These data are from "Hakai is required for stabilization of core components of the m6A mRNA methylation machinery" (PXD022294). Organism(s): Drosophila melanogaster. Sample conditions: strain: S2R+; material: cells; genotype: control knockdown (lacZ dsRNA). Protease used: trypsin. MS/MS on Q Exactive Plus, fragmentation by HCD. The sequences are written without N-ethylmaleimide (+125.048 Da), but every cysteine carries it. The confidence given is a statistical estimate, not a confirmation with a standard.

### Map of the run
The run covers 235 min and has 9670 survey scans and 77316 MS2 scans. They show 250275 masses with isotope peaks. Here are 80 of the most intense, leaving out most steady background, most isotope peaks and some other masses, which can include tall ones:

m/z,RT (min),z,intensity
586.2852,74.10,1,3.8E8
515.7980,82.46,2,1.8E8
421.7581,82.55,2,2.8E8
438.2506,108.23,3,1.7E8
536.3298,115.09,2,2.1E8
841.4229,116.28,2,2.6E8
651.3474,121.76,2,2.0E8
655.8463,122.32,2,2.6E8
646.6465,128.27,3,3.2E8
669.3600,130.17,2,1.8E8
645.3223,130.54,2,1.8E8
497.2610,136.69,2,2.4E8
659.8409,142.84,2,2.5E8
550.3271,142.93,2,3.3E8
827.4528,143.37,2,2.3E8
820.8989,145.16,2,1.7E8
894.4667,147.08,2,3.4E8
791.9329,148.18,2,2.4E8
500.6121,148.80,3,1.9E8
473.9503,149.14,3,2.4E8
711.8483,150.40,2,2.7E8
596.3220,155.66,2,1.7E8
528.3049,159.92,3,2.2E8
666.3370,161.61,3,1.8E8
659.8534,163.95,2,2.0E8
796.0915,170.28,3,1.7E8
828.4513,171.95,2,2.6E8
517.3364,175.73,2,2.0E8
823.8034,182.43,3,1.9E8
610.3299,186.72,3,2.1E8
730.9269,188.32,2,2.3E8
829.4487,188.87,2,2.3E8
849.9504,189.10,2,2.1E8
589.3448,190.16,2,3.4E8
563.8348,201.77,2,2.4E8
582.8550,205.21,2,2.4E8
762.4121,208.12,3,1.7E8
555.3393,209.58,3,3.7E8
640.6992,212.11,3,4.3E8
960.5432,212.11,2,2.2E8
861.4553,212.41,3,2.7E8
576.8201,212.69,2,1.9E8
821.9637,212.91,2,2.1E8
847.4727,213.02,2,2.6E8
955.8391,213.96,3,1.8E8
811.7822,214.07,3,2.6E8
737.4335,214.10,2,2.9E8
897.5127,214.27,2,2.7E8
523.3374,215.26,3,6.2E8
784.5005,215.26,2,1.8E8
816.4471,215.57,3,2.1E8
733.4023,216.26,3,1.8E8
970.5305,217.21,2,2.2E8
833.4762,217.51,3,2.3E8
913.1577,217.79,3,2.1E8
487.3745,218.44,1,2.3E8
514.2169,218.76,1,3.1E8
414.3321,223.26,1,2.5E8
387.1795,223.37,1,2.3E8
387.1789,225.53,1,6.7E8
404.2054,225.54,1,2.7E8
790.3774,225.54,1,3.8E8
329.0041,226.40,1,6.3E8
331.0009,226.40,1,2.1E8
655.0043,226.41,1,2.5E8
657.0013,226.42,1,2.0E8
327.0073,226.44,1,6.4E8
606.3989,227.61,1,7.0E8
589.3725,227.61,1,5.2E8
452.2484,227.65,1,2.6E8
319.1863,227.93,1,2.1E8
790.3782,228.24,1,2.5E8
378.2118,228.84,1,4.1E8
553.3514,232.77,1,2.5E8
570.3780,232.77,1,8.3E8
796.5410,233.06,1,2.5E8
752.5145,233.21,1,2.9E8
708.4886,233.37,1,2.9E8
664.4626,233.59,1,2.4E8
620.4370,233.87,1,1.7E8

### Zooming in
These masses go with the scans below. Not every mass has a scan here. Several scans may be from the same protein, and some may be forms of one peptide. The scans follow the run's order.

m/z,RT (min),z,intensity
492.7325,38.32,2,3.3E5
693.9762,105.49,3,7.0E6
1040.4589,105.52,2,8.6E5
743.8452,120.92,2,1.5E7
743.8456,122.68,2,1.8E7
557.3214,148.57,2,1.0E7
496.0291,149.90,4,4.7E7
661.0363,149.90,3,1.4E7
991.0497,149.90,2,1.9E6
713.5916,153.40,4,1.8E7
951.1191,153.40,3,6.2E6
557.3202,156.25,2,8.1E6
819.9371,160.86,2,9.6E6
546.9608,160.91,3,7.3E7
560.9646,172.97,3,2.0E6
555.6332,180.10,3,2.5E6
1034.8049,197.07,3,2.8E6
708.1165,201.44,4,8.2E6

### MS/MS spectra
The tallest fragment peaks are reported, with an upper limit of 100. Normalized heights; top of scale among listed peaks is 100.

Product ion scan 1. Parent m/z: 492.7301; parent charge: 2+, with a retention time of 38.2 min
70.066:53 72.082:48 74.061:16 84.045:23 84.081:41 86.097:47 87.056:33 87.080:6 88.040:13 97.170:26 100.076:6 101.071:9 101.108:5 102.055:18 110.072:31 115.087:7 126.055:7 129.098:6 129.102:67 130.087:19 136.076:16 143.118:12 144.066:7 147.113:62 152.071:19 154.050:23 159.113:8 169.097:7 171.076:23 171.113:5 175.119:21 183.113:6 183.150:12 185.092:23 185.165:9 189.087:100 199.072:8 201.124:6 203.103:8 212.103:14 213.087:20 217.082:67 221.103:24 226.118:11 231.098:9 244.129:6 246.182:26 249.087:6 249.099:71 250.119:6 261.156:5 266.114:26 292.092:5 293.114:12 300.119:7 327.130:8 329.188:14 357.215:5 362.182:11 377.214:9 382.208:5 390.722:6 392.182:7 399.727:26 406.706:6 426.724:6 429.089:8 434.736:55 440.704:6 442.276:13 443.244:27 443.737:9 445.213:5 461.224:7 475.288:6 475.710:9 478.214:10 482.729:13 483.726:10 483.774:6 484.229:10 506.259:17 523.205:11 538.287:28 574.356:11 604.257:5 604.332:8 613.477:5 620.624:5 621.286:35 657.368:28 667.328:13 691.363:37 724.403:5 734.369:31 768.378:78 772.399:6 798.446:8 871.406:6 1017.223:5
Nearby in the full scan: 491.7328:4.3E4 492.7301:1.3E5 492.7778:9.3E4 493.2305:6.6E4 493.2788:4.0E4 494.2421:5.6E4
Ions assigned: immonium V (72.082), immonium T (74.061), immonium E-H2O (84.045), immonium K-NH3 (84.081), immonium K (101.108), immonium E (102.055), y1-H2O (129.102), y1-NH3 (130.087), immonium Y (136.076), y1 (147.113), a2 (189.087), b2-H2O (199.072), b2 (217.082), y2 (246.182), b3-H2O (300.119), y3-H2O (357.215), int(YEV) (392.182), y7-NH3(2+) (440.704), prec-H2O(2+) (483.726), prec-H2O(2+) M+1 (484.229), int(ETEY) (523.205), y4 (538.287), y5 (667.328), y6 (768.378)
Putative peptide: SETEYEVK
Confidence in the match: very high

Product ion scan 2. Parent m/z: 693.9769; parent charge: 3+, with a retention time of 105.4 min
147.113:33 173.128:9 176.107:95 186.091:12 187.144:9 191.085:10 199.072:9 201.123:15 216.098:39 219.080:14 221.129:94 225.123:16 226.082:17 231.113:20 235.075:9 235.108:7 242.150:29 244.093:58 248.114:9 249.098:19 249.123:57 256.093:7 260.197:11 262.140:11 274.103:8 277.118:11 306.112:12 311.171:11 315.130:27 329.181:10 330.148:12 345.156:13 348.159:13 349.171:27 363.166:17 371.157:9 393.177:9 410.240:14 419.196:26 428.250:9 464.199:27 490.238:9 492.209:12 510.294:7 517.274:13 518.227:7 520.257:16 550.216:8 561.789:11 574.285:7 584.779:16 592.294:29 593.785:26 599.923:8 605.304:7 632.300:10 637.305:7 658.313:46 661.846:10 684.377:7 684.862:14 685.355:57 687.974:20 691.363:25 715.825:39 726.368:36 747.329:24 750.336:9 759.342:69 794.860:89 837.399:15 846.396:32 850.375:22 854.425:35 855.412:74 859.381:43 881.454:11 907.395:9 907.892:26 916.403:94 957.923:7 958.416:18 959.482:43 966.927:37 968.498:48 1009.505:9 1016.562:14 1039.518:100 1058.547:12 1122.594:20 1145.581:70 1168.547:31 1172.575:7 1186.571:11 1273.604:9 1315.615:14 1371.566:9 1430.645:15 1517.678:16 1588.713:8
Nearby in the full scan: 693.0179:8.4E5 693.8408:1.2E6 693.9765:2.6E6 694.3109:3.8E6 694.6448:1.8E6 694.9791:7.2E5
Ions assigned: y1 (147.113), int(TN) (216.098), a2 (221.129), int(NE-H2O) (226.082), b2-H2O (231.113), int(NE) (244.093), b2 (249.123), int(ASD-H2O) (256.093), y2 (262.140), int(ASD) (274.103), int(FE) (277.118), int(NEA) (315.130), b3-H2O (345.156), y3 (349.171), b3 (363.166), y4 (464.199), b4 (492.209), y9(2+) (520.257), y5-H2O (574.285), y10(2+) (584.779), y5 (592.294), y11(2+) (658.313), prec-H2O(3+) (687.974), y6 (691.363), y12(2+) (715.825), y13-H2O(2+) (750.336), y13(2+) (759.342), y14(2+) (794.860), y7-NH3 (837.399), y15-H2O(2+) (850.375), y7 (854.425), y15(2+) (859.381), y16-H2O(2+) (907.395), y16-NH3(2+) (907.892), y16(2+) (916.403), y17-H2O(2+) (957.923), y17(2+) (966.927), y10 (1168.547), y11 (1315.615), y12 (1430.645), y13 (1517.678), y14 (1588.713)
Putative peptide: FTNEASDFEGQYVKDSDK
Confidence in the match: very high

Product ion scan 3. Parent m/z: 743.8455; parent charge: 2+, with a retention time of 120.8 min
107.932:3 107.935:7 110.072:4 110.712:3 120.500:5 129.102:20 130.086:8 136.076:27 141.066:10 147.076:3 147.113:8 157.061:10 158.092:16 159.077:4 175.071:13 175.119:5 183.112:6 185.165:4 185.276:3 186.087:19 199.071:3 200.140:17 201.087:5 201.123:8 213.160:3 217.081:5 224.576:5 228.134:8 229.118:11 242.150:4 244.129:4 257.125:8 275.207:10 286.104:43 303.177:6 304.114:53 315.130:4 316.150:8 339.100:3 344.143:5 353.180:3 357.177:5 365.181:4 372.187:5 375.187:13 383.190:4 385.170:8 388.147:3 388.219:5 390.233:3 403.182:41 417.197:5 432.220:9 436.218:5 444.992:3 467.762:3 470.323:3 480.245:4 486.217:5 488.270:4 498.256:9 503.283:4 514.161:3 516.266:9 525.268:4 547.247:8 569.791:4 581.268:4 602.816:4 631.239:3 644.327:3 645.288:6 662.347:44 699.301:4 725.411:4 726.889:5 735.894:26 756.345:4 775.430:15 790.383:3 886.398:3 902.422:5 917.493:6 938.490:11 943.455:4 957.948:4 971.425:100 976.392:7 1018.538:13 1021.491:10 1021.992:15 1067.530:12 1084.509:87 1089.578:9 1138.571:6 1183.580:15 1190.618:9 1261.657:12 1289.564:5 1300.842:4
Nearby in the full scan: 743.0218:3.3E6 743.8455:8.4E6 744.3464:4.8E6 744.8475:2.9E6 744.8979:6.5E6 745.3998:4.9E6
Ions assigned: a2 (147.076), b2-H2O (157.061), y1-NH3 (158.092), b2 (175.071), y1 (175.119), int(VL-CO) (185.165), int(SE-H2O) (199.071), int(EA) (201.087), int(EV-CO) (201.123), int(VL) (213.160), int(SE) (217.081), int(EV) (229.118), b3-H2O (286.104), y3 (303.177), b3 (304.114), int(SEV) (316.150), int(VDE) (344.143), y7(2+) (372.187), a4 (375.187), b4-H2O (385.170), b4 (403.182), y4 (432.220), y8(2+) (486.217), a5 (488.270), b5-H2O (498.256), b5 (516.266), y5 (547.247), y8 (971.425), y9 (1084.509), y10 (1183.580)
Putative peptide: SSEVLCPVDEAGR
Confidence in the match: very high

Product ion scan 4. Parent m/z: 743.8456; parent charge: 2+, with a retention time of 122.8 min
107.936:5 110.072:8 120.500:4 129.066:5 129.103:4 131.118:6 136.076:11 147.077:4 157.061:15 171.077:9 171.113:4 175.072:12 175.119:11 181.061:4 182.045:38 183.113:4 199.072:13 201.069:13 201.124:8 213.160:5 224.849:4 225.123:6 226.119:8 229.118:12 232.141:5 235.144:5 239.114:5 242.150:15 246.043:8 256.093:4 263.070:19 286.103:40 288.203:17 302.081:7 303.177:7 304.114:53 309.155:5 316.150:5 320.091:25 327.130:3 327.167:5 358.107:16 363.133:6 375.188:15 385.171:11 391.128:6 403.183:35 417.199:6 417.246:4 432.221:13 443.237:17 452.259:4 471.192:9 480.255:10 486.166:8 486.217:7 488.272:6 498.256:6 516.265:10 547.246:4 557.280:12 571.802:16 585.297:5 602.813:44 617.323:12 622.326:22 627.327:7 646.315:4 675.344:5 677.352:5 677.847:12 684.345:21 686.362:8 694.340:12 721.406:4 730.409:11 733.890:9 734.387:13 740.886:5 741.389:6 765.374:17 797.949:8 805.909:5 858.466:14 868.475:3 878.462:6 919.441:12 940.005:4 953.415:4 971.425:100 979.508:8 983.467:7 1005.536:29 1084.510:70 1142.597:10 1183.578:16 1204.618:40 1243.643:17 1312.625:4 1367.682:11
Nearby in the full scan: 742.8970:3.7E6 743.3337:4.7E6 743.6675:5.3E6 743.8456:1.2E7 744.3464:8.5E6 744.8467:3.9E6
Same precursor as scan 3, but 2 min later. Recurring here: scan 3's y1, y3, y4, y5, y8, y8(2+), y9 and y10.
Ions assigned: a2 (147.077), b2-H2O (157.061), b2 (175.072), y1 (175.119), y2 (232.141), b3-H2O (286.103), y3 (303.177), b3 (304.114), int(SEV) (316.150), a4 (375.188), b4-H2O (385.171), b4 (403.183), y4 (432.221), y8(2+) (486.217), a5 (488.272), b5-H2O (498.256), b5 (516.265), y5 (547.246), y6 (646.315), y8-H2O (953.415), y8 (971.425), y9 (1084.510), y10 (1183.578), y11 (1312.625)
Putative peptide: SSEVLCPVDEAGR
Confidence in the match: very high
Likely co-fragmented peptide: IQTHFQLAEELR, 2+, precursor 742.90. Ions: b2 (242.150), y2 (288.203), y3 (417.246), b4 (480.255), y5 (617.323), b5 (627.327), y6 (730.409), y7 (858.466), y8 (1005.536), y9 (1142.597), y10 (1243.643)

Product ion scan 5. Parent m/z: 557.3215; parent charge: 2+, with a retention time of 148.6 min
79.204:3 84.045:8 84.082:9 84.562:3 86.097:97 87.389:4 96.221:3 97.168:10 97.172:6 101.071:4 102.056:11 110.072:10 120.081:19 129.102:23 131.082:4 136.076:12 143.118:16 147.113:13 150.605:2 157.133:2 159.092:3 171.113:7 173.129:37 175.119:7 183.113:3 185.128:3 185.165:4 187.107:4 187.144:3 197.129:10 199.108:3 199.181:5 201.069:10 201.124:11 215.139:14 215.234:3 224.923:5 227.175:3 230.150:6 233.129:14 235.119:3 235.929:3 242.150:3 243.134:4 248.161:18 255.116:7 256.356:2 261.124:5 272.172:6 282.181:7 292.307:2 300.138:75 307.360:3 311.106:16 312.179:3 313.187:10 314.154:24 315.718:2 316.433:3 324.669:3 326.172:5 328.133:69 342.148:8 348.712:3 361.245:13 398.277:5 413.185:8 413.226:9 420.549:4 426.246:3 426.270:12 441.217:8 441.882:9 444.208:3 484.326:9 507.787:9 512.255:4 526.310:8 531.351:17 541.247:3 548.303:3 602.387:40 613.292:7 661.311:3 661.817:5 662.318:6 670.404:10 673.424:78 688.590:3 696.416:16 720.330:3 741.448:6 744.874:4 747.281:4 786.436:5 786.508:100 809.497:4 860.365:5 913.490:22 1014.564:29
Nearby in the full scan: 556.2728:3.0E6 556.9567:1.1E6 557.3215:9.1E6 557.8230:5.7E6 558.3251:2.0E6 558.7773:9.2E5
Ions assigned: immonium K-NH3 (84.082), immonium L/I (86.097), y1-H2O (129.102), int(GL-CO) (143.118), y1 (147.113), int(LA-CO) (157.133), int(GL) (171.113), int(LA) (185.128), int(IT-CO) (187.144), int(IT-H2O) (197.129), int(LI-CO) (199.181), int(IT) (215.139), int(LI) (227.175), y2-H2O (230.150), int(AGL) (242.150), y2 (248.161), a2 (300.138), int(LAAG) (313.187), int(CL-CO) (314.154), b2 (328.133), int(CL) (342.148), y3 (361.245), int(CLA) (413.185), a3 (413.226), b3 (441.217), y9(2+) (507.787), b4 (512.255), y5 (531.351), y6 (602.387), y7 (673.424), y8 (786.508), y9 (1014.564)
Putative peptide: VCLAAGLITK
Confidence in the match: very high

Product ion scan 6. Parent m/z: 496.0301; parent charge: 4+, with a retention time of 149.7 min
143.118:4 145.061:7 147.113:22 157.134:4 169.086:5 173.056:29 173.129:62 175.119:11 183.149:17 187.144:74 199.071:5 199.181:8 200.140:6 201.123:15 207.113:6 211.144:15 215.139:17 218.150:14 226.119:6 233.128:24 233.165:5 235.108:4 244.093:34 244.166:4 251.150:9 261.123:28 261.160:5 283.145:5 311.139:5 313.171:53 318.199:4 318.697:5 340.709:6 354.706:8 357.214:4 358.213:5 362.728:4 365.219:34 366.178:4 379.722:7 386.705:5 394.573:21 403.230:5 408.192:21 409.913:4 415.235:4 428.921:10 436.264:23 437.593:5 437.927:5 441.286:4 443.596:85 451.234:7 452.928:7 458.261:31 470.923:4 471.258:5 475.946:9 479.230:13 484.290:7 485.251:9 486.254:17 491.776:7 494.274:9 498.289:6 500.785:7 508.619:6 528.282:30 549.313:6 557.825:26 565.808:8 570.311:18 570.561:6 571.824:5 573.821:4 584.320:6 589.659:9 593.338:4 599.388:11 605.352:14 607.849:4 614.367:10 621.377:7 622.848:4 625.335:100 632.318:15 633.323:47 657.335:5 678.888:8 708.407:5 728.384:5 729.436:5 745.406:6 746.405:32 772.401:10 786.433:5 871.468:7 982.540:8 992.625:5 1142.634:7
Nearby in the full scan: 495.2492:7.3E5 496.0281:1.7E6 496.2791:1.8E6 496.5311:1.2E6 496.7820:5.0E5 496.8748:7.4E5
Ions assigned: y1 (147.113), a2 (187.144), y2-H2O (200.140), y2-NH3 (201.123), b2 (215.139), y2 (218.150), y5(2+) (313.171), b6(2+) (354.706), int(LKD) (357.214), int(PLF) (358.213), y3 (365.219), int(DLH) (366.178), y6(2+) (386.705), int(FPY) (408.192), b11(3+) (452.928), b4 (458.261), y11(3+) (470.923), y11(3+) M+1 (471.258), int(PYFA) (479.230), y8(2+) (491.776), int(KDLH) (494.274), y12(3+) (508.619), y4 (528.282), y14(3+) (589.659), b10(2+) (605.352), y5 (625.335), b11(2+) (678.888), b6 (708.407), y6 (772.401), b7 (871.468), y8 (982.540)
Putative peptide: TLKDLHYKPLFPYFAK
Confidence in the match: very high

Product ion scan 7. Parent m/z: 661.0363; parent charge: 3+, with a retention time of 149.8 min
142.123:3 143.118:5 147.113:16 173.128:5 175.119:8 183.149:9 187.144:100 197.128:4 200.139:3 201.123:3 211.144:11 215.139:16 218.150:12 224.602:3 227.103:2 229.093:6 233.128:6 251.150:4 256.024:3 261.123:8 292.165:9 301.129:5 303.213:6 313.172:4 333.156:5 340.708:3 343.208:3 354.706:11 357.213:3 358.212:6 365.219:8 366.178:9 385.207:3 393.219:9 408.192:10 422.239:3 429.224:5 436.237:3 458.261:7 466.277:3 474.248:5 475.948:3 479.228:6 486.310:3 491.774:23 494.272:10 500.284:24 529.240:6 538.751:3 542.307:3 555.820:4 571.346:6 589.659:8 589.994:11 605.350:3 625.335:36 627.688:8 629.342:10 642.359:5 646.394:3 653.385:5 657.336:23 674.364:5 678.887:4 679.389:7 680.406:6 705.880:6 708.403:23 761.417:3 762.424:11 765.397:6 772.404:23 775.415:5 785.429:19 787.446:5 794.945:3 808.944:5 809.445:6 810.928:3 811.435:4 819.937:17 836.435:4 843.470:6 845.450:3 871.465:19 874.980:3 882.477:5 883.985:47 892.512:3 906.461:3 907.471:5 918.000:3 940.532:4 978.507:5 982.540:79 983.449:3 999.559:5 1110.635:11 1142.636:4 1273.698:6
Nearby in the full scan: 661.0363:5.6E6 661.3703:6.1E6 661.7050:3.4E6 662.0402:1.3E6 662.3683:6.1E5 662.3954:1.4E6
Same neutral mass as scan 6, at another charge and at about the same time. Shared peaks include that scan's y2, y3, y5, y5(2+), y6, y8, y8(2+) and y14(3+).
Ions assigned: y1 (147.113), int(PL-CO) (183.149), a2 (187.144), b2-H2O (197.128), y2-H2O (200.139), y2-NH3 (201.123), int(PL) (211.144), b2 (215.139), y2 (218.150), int(PY-CO) (233.128), int(LH) (251.150), int(PY) (261.123), int(YK) (292.165), int(HY) (301.129), y5(2+) (313.172), b6(2+) (354.706), int(LKD) (357.213), int(PLF) (358.212), y3 (365.219), int(DLH) (366.178), int(FPY) (408.192), int(HYK) (429.224), b7(2+) (436.237), b4 (458.261), int(PYFA) (479.228), int(KPLF) (486.310), y8(2+) (491.774), int(KDLH) (494.272), b8(2+) (500.284), int(DLHY) (529.240), int(LHYK) (542.307), y9(2+) (555.820), b5 (571.346), y14(3+) (589.659), y14(3+) M+1 (589.994), b10(2+) (605.350), y5 (625.335), b11(2+) (678.887), a6 (680.406), y11(2+) (705.880), b6 (708.403), y12(2+) (762.424), int(PLFPYF) (765.397), y6 (772.404), b13(2+) (808.944), b13(2+) M+1 (809.445), y13-H2O(2+) (810.928), y13-H2O(2+) M+1 (811.435), y13(2+) (819.937), a7 (843.470), b7 (871.465), y14-H2O(2+) (874.980), b14(2+) (882.477), y14(2+) (883.985), b15(2+) (918.000), y15(2+) (940.532), y8 (982.540), b8 (999.559), y9 (1110.635), y10 (1273.698)
Putative peptide: TLKDLHYKPLFPYFAK
Confidence in the match: very high
Likely co-fragmented peptide: EIHQEVQETVITVMAPR, 3+, precursor 660.68. Ions: y1 (175.119), y3 (343.208), y4 (474.248), y6 (674.364), y7 (787.446)

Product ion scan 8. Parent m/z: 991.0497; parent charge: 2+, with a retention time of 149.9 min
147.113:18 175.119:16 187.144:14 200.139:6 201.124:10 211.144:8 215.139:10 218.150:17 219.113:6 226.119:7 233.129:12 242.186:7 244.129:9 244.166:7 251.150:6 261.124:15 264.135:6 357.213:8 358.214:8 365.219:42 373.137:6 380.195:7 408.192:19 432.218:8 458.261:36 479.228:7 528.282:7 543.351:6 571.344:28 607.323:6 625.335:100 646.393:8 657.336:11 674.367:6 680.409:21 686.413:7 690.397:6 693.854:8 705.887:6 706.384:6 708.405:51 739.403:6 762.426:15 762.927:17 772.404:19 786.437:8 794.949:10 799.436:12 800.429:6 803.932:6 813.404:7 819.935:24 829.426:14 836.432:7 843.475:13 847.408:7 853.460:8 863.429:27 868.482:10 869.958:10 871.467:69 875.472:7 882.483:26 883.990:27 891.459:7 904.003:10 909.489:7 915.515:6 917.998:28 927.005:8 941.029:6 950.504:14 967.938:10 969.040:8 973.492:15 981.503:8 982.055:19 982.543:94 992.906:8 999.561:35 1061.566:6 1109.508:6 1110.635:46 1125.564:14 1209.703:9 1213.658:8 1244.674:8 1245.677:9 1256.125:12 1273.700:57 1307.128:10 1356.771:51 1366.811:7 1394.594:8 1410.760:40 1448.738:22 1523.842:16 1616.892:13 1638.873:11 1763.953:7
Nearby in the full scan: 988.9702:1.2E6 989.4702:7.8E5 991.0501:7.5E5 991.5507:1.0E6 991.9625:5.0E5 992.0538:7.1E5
The same neutral mass as scan 7, at another charge and at about the same time. The peaks in common include that scan's y6, y8, y9, y10, y11(2+), y12(2+), y13(2+) and y14(2+).
Ions assigned: y1 (147.113), a2 (187.144), y2-H2O (200.139), y2-NH3 (201.124), int(PL) (211.144), b2 (215.139), y2 (218.150), int(FA) (219.113), int(PY-CO) (233.129), int(LK) (242.186), int(KD) (244.129), int(LH) (251.150), int(PY) (261.124), int(LKD) (357.213), int(PLF) (358.214), y3 (365.219), int(FPY) (408.192), b4 (458.261), int(PYFA) (479.228), y4 (528.282), a5 (543.351), b5 (571.344), y5 (625.335), a6 (680.409), b6-H2O (690.397), y11(2+) (705.887), y11(2+) M+1 (706.384), b6 (708.405), y12(2+) (762.426), y12(2+) M+1 (762.927), y6 (772.404), b13-NH3(2+) (800.429), y13(2+) (819.935), a7 (843.475), b7-H2O (853.460), b7 (871.467), y14-NH3(2+) (875.472), b14(2+) (882.483), y14(2+) (883.990), b15-NH3(2+) (909.489), b15(2+) (917.998), prec-H2O(2+) (982.055), y8 (982.543), b8 (999.561), y9 (1110.635), b10 (1209.703), y10 (1273.700), b11 (1356.771), y11 (1410.760), y12 (1523.842), b13 (1616.892), y13 (1638.873), b14 (1763.953)
Putative peptide: TLKDLHYKPLFPYFAK
Confidence in the match: very high

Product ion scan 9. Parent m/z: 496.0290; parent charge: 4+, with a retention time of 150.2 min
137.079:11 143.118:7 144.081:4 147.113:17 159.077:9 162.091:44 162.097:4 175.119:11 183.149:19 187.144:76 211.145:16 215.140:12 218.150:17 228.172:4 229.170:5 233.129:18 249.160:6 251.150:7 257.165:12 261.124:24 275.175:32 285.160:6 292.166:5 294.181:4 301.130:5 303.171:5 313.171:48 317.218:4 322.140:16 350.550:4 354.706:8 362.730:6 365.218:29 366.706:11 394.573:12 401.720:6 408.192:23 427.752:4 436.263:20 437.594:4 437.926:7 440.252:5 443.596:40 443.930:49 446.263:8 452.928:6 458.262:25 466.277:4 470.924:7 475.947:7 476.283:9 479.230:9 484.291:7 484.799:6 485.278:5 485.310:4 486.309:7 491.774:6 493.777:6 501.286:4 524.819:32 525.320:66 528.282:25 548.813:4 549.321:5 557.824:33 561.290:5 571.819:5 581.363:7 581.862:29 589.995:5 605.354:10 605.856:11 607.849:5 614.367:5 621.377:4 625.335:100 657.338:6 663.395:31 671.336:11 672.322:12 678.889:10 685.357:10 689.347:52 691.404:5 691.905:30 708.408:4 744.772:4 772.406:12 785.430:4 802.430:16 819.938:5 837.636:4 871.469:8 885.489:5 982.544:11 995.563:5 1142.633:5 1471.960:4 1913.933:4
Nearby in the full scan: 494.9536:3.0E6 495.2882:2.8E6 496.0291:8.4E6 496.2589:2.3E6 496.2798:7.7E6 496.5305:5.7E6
Same neutral mass as scan 7, at another charge and at about the same time. Shared peaks include scan 7's y2, y3, y5, y5(2+), y6, y8, y8(2+) and y13(2+).
Ions assigned: y1 (147.113), a2 (187.144), b2 (215.140), y2 (218.150), y5(2+) (313.171), b6(2+) (354.706), y3 (365.218), int(FPY) (408.192), b4-H2O (440.252), b11(3+) (452.928), b4 (458.262), y11(3+) (470.924), int(PYFA) (479.230), b12(3+) (485.278), int(KPLF) (486.309), y8(2+) (491.774), y4 (528.282), b9(2+) (548.813), b10(2+) (605.354), b10(2+) M+1 (605.856), y5 (625.335), b11(2+) (678.889), b6 (708.408), y6 (772.406), y13(2+) (819.938), b7 (871.469), y7 (885.489), y8 (982.544)
Putative peptide: TLKDLHYKPLFPYFAK
Confidence in the match: very high

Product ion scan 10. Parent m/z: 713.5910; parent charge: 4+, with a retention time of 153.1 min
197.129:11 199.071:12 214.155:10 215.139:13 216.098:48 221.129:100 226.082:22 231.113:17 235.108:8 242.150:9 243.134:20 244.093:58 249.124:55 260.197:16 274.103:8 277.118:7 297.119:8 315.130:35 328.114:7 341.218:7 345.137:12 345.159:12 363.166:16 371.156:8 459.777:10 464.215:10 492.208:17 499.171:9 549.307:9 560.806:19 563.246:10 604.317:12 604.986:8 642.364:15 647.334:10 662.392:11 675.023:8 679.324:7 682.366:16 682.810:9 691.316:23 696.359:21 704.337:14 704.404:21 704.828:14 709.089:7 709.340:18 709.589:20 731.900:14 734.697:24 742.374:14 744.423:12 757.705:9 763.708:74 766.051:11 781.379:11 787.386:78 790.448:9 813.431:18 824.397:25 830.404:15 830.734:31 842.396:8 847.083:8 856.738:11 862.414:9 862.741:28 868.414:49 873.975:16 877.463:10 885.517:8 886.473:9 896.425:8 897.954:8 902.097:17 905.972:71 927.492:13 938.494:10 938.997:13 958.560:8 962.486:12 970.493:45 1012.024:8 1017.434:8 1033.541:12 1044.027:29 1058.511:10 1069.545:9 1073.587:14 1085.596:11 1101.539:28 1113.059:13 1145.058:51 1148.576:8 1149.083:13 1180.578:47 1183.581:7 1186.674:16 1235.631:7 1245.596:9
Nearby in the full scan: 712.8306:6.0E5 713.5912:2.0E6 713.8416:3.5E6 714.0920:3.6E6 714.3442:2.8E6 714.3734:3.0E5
Relative to scan 2, this peptide measures about 771.43 Da heavier. Shared peaks include scan 2's b2, b3 and b4. Moved by the same mass, divided by the ion's charge: scan 2's y4 to 1235.631 (y11 here), y9(2+) to 905.972 (y16(2+) here), y10(2+) to 970.493 (y17(2+) here), y11(2+) to 1044.027 (y18(2+) here), y12(2+) to 1101.539 (y19(2+) here).
Ions assigned: int(QI-CO) (214.155), int(TN) (216.098), a2 (221.129), int(NE-H2O) (226.082), b2-H2O (231.113), int(QI) (242.150), int(NE) (244.093), b2 (249.124), y2 (260.197), int(ASD) (274.103), int(FE) (277.118), int(NEA-H2O) (297.119), int(NEA) (315.130), b3-H2O (345.159), b3 (363.166), y8(2+) (459.777), a4 (464.215), b4 (492.208), y5 (549.307), y10(2+) (560.806), b5 (563.246), y16(3+) (604.317), y17(3+) (647.334), y6 (662.392), y12(2+) (682.366), y18(3+) (696.359), prec-H2O(4+) (709.089), prec-NH3(4+) (709.340), prec-NH3(4+) M+1 (709.589), y13(2+) (731.900), y19(3+) (734.697), y20(3+) (763.708), y21(3+) (787.386), y7 (790.448), y14(2+) (813.431), y22(3+) (830.404), y22(3+) M+1 (830.734), y23(3+) (868.414), y16-CH4SO(2+) (873.975), y15(2+) (877.463), y24(3+) (902.097), y16(2+) (905.972), y17-CH4SO(2+) (938.494), y17-CH4SO(2+) M+1 (938.997), y17(2+) (970.493), y18-CH4SO(2+) (1012.024), y18(2+) (1044.027), y19-CH4SO(2+) (1069.545), y19(2+) (1101.539), y20-CH4SO(2+) (1113.059), y20(2+) (1145.058), y21-CH4SO(2+) (1148.576), y21-CH4SO(2+) M+1 (1149.083), y21(2+) (1180.578), y11 (1235.631)
Putative peptide: FTNEASDFEGQYVKDSDKQIM[Oxidation]AALK
Confidence in the match: very high

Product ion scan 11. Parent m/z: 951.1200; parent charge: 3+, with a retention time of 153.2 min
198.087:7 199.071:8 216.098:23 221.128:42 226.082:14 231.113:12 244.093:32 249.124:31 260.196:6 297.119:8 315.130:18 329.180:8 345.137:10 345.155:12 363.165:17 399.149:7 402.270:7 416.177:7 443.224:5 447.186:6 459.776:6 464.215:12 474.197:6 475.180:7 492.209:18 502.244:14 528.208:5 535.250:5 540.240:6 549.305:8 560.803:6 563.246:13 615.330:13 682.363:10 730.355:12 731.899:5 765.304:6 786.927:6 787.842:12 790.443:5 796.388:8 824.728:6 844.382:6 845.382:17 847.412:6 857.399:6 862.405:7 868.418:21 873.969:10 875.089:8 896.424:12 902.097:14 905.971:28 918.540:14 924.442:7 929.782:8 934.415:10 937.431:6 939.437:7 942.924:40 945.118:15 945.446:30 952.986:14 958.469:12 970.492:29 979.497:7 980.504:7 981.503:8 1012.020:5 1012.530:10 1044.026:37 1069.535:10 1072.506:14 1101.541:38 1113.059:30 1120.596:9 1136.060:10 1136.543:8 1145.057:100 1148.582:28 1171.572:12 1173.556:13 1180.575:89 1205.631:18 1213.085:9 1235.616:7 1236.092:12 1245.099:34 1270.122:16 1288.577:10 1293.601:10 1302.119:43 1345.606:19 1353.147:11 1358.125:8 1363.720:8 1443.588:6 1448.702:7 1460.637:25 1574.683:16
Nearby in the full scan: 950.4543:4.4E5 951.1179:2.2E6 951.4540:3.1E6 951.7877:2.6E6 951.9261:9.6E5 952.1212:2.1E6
Same neutral mass as scan 10, at another charge and at about the same time. Shared peaks include scan 10's y16(2+), y17(2+), y18(2+), y19(2+), y20(2+), y21(2+), y23(3+) and y24(3+).
Ions assigned: int(TN-H2O) (198.087), int(TN) (216.098), a2 (221.128), int(NE-H2O) (226.082), b2-H2O (231.113), int(NE) (244.093), b2 (249.124), y2 (260.196), int(NEA-H2O) (297.119), int(NEA) (315.130), int(TNE) (345.137), b3-H2O (345.155), b3 (363.165), y4 (402.270), int(TNEA) (416.177), y8(2+) (459.776), a4 (464.215), b4-H2O (474.197), b4-NH3 (475.180), b4 (492.209), a5 (535.250), y5 (549.305), y10(2+) (560.803), b5 (563.246), y12(2+) (682.363), y13(2+) (731.899), b7 (765.304), y7 (790.443), y23(3+) (868.418), y16-CH4SO(2+) (873.969), y24(3+) (902.097), y16(2+) (905.971), y8 (918.540), prec-CH4SO(3+) (929.782), prec-H2O(3+) (945.118), prec-NH3(3+) (945.446), y17(2+) (970.492), y18(2+) (1044.026), y19-CH4SO(2+) (1069.535), y19(2+) (1101.541), y20-CH4SO(2+) (1113.059), y10 (1120.596), y20-H2O(2+) (1136.060), y20-NH3(2+) (1136.543), y20(2+) (1145.057), y21-CH4SO(2+) (1148.582), y21-H2O(2+) (1171.572), y21(2+) (1180.575), y11 (1235.616), y22-H2O(2+) (1236.092), y22(2+) (1245.099), y23-CH4SO(2+) (1270.122), y23-NH3(2+) (1293.601), y23(2+) (1302.119), y12 (1363.720)
Putative peptide: FTNEASDFEGQYVKDSDKQIM[Oxidation]AALK
Confidence in the match: very high

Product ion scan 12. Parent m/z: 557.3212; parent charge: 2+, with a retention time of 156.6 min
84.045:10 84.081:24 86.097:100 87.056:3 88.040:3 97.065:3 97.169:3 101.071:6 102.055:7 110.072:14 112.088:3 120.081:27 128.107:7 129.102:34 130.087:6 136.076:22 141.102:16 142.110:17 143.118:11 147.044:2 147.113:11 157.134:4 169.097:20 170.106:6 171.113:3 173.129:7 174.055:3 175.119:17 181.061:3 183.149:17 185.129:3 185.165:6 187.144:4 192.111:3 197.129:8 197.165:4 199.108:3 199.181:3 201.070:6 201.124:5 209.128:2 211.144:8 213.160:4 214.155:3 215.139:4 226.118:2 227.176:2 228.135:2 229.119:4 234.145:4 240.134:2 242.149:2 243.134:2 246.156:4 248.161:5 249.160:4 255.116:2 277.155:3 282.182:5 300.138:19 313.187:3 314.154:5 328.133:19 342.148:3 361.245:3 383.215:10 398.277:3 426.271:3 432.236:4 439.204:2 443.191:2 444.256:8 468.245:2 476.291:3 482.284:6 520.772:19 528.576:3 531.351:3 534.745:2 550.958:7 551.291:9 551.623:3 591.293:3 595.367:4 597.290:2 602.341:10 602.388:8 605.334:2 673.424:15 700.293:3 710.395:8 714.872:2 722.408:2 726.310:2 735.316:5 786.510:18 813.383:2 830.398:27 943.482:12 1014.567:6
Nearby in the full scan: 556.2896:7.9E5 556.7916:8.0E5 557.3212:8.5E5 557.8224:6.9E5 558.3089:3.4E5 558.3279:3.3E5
Same precursor as scan 5, but 8 min later. Recurring here: scan 5's y1, y2, y3, y5, y6, y7, y8 and y9.
Ions assigned: immonium K-NH3 (84.081), immonium L/I (86.097), y1-H2O (129.102), y1-NH3 (130.087), y1 (147.113), int(AGL) (242.149), y2 (248.161), a2 (300.138), int(LAAG) (313.187), b2 (328.133), y3 (361.245), y5 (531.351), y6 (602.388), y7 (673.424), y8 (786.510), y9 (1014.567)
Putative peptide: VCLAAGLITK
Confidence in the match: very high

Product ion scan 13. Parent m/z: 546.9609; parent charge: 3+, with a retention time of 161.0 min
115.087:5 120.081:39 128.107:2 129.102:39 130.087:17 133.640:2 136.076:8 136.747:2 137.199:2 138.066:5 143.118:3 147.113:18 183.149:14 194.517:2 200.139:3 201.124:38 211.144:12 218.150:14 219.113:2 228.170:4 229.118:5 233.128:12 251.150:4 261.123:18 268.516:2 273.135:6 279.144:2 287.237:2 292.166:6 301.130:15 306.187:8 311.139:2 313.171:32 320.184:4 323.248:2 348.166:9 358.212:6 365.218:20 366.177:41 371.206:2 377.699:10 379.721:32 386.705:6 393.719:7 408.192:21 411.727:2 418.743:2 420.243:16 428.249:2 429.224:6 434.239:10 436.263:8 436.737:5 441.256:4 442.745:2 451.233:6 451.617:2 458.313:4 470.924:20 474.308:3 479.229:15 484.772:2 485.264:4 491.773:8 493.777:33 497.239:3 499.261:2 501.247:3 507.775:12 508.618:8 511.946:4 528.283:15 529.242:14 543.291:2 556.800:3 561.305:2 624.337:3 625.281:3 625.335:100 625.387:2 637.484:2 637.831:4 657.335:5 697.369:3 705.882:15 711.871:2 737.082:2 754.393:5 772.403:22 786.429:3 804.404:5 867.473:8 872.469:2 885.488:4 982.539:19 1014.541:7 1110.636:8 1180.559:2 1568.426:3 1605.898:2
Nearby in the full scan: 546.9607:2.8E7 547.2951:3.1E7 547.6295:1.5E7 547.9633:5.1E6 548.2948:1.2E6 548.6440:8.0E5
Relative to scan 8, this peptide measures about 342.22 Da lighter. Recurring here: that scan's y2, y3, y4, y5, y6, y8, y9 and y11(2+). Moved by the same mass: that scan's b5 to 229.118 (b2 here), b6 to 366.177 (b3 here), b7 to 529.242 (b4 here), b8 to 657.335 (b5 here), b10 to 867.473 (b7 here).
Ions assigned: immonium F (120.081), y1-H2O (129.102), y1-NH3 (130.087), immonium Y (136.076), y1 (147.113), int(PL-CO) (183.149), y2-H2O (200.139), a2 (201.124), int(PL) (211.144), y2 (218.150), int(FA) (219.113), b2 (229.118), int(PY-CO) (233.128), int(LH) (251.150), int(PY) (261.123), int(HY-CO) (273.135), int(YK) (292.166), int(HY) (301.130), int(YF) (311.139), y5(2+) (313.171), b3-H2O (348.166), int(PLF) (358.212), y3 (365.218), b3 (366.177), b6(2+) (377.699), y6(2+) (386.705), int(FPY) (408.192), int(HYK) (429.224), b7(2+) (434.239), y11(3+) (470.924), int(PYFA) (479.229), y8(2+) (491.773), b8-NH3(2+) (499.261), a4 (501.247), b8(2+) (507.775), y12(3+) (508.618), y4 (528.283), b4 (529.242), y5 (625.335), b10(2+) (637.831), b5 (657.335), y11-NH3(2+) (697.369), y11(2+) (705.882), b6 (754.393), y6 (772.403), b7 (867.473), y7 (885.488), y8 (982.539), b8 (1014.541), y9 (1110.636)
Putative peptide: DLHYKPLFPYFAK
Confidence in the match: very high

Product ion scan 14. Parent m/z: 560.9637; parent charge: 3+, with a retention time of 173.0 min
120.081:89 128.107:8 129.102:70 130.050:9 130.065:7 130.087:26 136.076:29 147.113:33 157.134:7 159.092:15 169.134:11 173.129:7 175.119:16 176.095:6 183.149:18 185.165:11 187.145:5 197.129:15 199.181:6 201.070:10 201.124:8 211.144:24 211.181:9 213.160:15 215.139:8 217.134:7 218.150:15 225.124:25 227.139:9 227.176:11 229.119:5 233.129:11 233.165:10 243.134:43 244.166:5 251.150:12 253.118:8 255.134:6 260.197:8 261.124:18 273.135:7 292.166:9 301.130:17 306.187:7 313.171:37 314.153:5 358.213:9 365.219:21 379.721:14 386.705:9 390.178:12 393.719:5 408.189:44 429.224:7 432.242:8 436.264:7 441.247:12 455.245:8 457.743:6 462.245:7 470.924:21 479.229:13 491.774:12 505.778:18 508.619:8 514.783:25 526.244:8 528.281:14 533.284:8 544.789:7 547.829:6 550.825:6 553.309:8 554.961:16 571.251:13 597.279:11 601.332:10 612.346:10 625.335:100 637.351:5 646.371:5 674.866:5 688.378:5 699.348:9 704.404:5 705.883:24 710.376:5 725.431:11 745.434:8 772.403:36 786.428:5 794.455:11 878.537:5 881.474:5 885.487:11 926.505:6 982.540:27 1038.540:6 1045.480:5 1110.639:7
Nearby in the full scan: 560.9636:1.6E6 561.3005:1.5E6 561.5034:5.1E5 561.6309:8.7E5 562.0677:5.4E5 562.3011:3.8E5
Relative to scan 13, this peptide measures about 42.01 Da heavier. The peaks in common include scan 13's y6(2+), y7, y8, y8(2+), y9, y11(2+), y11(3+) and y12(3+). Shifted by that mass, divided by the ion's charge: that scan's b3 to 408.189, b4 to 571.251, b5 to 699.348, b7(2+) to 455.245.
Ions assigned: immonium F (120.081), y1-H2O (129.102), a1 (130.050), y1-NH3 (130.087), immonium Y (136.076), y1 (147.113), int(PL-CO) (183.149), y2-NH3 (201.124), int(PL) (211.144), y2 (218.150), int(PY-CO) (233.129), a2 (243.134), int(LH) (251.150), b2-H2O (253.118), int(PY) (261.124), int(HY-CO) (273.135), int(YK) (292.166), int(HY) (301.130), y5(2+) (313.171), int(PLF) (358.213), y3 (365.219), y6(2+) (386.705), b3-H2O (390.178), b3 (408.189), int(HYK) (429.224), b7(2+) (455.245), y11(3+) (470.924), int(PYFA) (479.229), y8(2+) (491.774), y12(3+) (508.619), y4 (528.281), prec-H2O(3+) (554.961), b4 (571.251), y5 (625.335), y10(2+) (637.351), b5 (699.348), y11(2+) (705.883), y6 (772.403), y7 (885.487), y8 (982.540), b8-H2O (1038.540), y9 (1110.639)
Putative peptide: [Acetyl]-DLHYKPLFPYFAK
Confidence in the match: moderate

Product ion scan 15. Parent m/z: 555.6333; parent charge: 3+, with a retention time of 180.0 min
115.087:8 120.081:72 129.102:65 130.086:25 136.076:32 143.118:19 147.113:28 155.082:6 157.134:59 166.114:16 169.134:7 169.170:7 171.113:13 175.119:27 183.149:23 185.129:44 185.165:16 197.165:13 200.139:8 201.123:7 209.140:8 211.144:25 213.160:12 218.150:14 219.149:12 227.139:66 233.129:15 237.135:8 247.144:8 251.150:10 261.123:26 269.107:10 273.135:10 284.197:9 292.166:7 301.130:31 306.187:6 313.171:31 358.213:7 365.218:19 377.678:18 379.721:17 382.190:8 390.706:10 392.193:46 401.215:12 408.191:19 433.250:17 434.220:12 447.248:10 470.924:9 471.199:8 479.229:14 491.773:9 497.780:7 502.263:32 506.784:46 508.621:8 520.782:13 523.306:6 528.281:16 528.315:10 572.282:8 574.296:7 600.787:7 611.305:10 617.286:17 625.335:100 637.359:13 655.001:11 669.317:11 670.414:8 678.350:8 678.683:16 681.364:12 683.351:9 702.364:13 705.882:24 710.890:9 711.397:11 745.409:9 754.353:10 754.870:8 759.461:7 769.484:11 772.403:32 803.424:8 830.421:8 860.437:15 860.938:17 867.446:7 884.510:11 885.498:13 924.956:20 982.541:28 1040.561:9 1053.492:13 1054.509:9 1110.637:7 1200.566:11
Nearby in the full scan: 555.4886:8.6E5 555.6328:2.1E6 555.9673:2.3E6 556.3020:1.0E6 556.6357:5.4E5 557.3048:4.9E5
Relative to scan 13, this peptide measures about 26.02 Da heavier. Shared peaks include scan 13's y5(2+), y6, y8, y8(2+), y9, y11(2+), y11(3+) and y12(3+). Shifted by that mass, divided by the ion's charge: scan 13's b3 to 392.193, b5 to 683.351, b6(2+) to 390.706, b7(2+) to 447.248, b8 to 1040.561.
Ions assigned: immonium F (120.081), y1-H2O (129.102), y1-NH3 (130.086), immonium Y (136.076), y1 (147.113), y2-H2O (200.139), y2-NH3 (201.123), y2 (218.150), a2 (227.139), y5(2+) (313.171), int(PLF) (358.213), y3 (365.218), b6-NH3(2+) (382.190), b6(2+) (390.706), b3 (392.193), int(FPY) (408.191), b7(2+) (447.248), y11(3+) (470.924), int(PYFA) (479.229), y8(2+) (491.773), y12(3+) (508.621), b8(2+) (520.782), y4 (528.281), y5 (625.335), y10(2+) (637.359), b5 (683.351), y11(2+) (705.882), y6 (772.403), y8 (982.541), b8 (1040.561), y9 (1110.637)
Putative peptide: [Delta:H(2)C(2)]-DLHYKPLFPYFAK
Confidence in the match: high

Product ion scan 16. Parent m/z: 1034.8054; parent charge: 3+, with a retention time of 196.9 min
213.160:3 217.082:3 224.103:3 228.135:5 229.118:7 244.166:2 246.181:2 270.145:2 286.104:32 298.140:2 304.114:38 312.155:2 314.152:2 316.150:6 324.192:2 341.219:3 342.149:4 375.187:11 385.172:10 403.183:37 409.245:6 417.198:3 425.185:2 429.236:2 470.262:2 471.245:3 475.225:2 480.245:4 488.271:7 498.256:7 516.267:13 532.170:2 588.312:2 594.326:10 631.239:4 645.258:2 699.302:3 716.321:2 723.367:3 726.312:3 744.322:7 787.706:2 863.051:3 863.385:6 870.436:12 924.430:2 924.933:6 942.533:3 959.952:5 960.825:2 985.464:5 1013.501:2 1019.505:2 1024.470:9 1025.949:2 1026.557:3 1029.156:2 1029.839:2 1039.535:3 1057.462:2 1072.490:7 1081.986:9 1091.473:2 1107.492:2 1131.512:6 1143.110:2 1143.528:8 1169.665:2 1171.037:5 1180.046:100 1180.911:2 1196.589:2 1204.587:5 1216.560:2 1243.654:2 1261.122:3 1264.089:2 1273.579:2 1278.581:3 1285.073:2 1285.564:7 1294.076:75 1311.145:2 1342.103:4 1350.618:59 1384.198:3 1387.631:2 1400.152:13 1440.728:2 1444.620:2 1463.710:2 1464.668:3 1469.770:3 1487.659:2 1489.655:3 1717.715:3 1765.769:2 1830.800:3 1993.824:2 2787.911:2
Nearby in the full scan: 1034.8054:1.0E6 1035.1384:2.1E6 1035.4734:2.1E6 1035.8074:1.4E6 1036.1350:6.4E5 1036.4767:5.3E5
Relative to scan 4, this peptide measures about 1615.72 Da heavier. Shared peaks include scan 4's b3, b4 and b5. Moved by the same mass, divided by the ion's charge: scan 4's y8(2+) to 1294.076 (y22(2+) here).
Ions assigned: int(VL) (213.160), int(SE) (217.082), int(EV) (229.118), y2 (246.181), b3-H2O (286.104), int(SEV-H2O) (298.140), b3 (304.114), int(PVD) (312.155), int(LC-CO) (314.152), int(SEV) (316.150), int(LC) (342.149), a4 (375.187), b4-H2O (385.172), b4 (403.183), y3 (409.245), int(CPV) (425.185), int(SEVL) (429.236), a5 (488.271), b5-H2O (498.256), b5 (516.267), y5 (594.326), y6 (723.367), b6-H2O (726.312), b6 (744.322), y7 (870.436), y16(2+) (924.430), y17(2+) (959.952), y8 (985.464), y18(2+) (1024.470), y9 (1072.490), y19(2+) (1081.986), y20(2+) (1131.512), y10 (1143.528), y21-H2O(2+) (1171.037), y21(2+) (1180.046), y22-H2O(2+) (1285.073), y22-NH3(2+) (1285.564), y22(2+) (1294.076), y23-NH3(2+) (1342.103), y23(2+) (1350.618), y24(2+) (1400.152), y25(2+) (1464.668), y13 (1487.659)
Putative peptide: SSEVLCPVDEAGRFTNEASDFEGQYVK
Confidence in the match: very high

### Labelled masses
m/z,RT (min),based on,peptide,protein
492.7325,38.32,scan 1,SETEYEVK,IleRS
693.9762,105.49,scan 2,FTNEASDFEGQYVKDSDK,IleRS
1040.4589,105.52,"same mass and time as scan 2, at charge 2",FTNEASDFEGQYVKDSDK,IleRS
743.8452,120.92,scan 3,SSEVLCPVDEAGR,IleRS
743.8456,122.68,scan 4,SSEVLCPVDEAGR,IleRS
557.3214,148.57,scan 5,VCLAAGLITK,IleRS
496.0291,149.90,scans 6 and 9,TLKDLHYKPLFPYFAK,IleRS
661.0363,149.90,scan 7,TLKDLHYKPLFPYFAK,IleRS
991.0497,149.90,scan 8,TLKDLHYKPLFPYFAK,IleRS
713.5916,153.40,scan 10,FTNEASDFEGQYVKDSDKQIM[Oxidation]AALK,IleRS
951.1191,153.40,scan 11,FTNEASDFEGQYVKDSDKQIM[Oxidation]AALK,IleRS
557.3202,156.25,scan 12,VCLAAGLITK,IleRS
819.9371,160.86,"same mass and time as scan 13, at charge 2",DLHYKPLFPYFAK,IleRS
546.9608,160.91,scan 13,DLHYKPLFPYFAK,IleRS
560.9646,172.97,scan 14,[Acetyl]-DLHYKPLFPYFAK (uncertain),"IleRS, if the peptide is right"
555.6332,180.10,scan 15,[Delta:H(2)C(2)]-DLHYKPLFPYFAK,IleRS
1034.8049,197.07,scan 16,SSEVLCPVDEAGRFTNEASDFEGQYVK,IleRS
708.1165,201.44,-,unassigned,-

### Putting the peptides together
- Scans 1, 2, 3, 4, 5, 6, 7, 8, 9, 10, 11, 12, 13, 15 and 16: 8 peptides of Isoleucine--tRNA ligase, cytoplasmic (IleRS, Q8MSW0). These scans cover residues 277-284, 291-306 and 344-391 of its 1229 residues. Scan 14 may belong here too.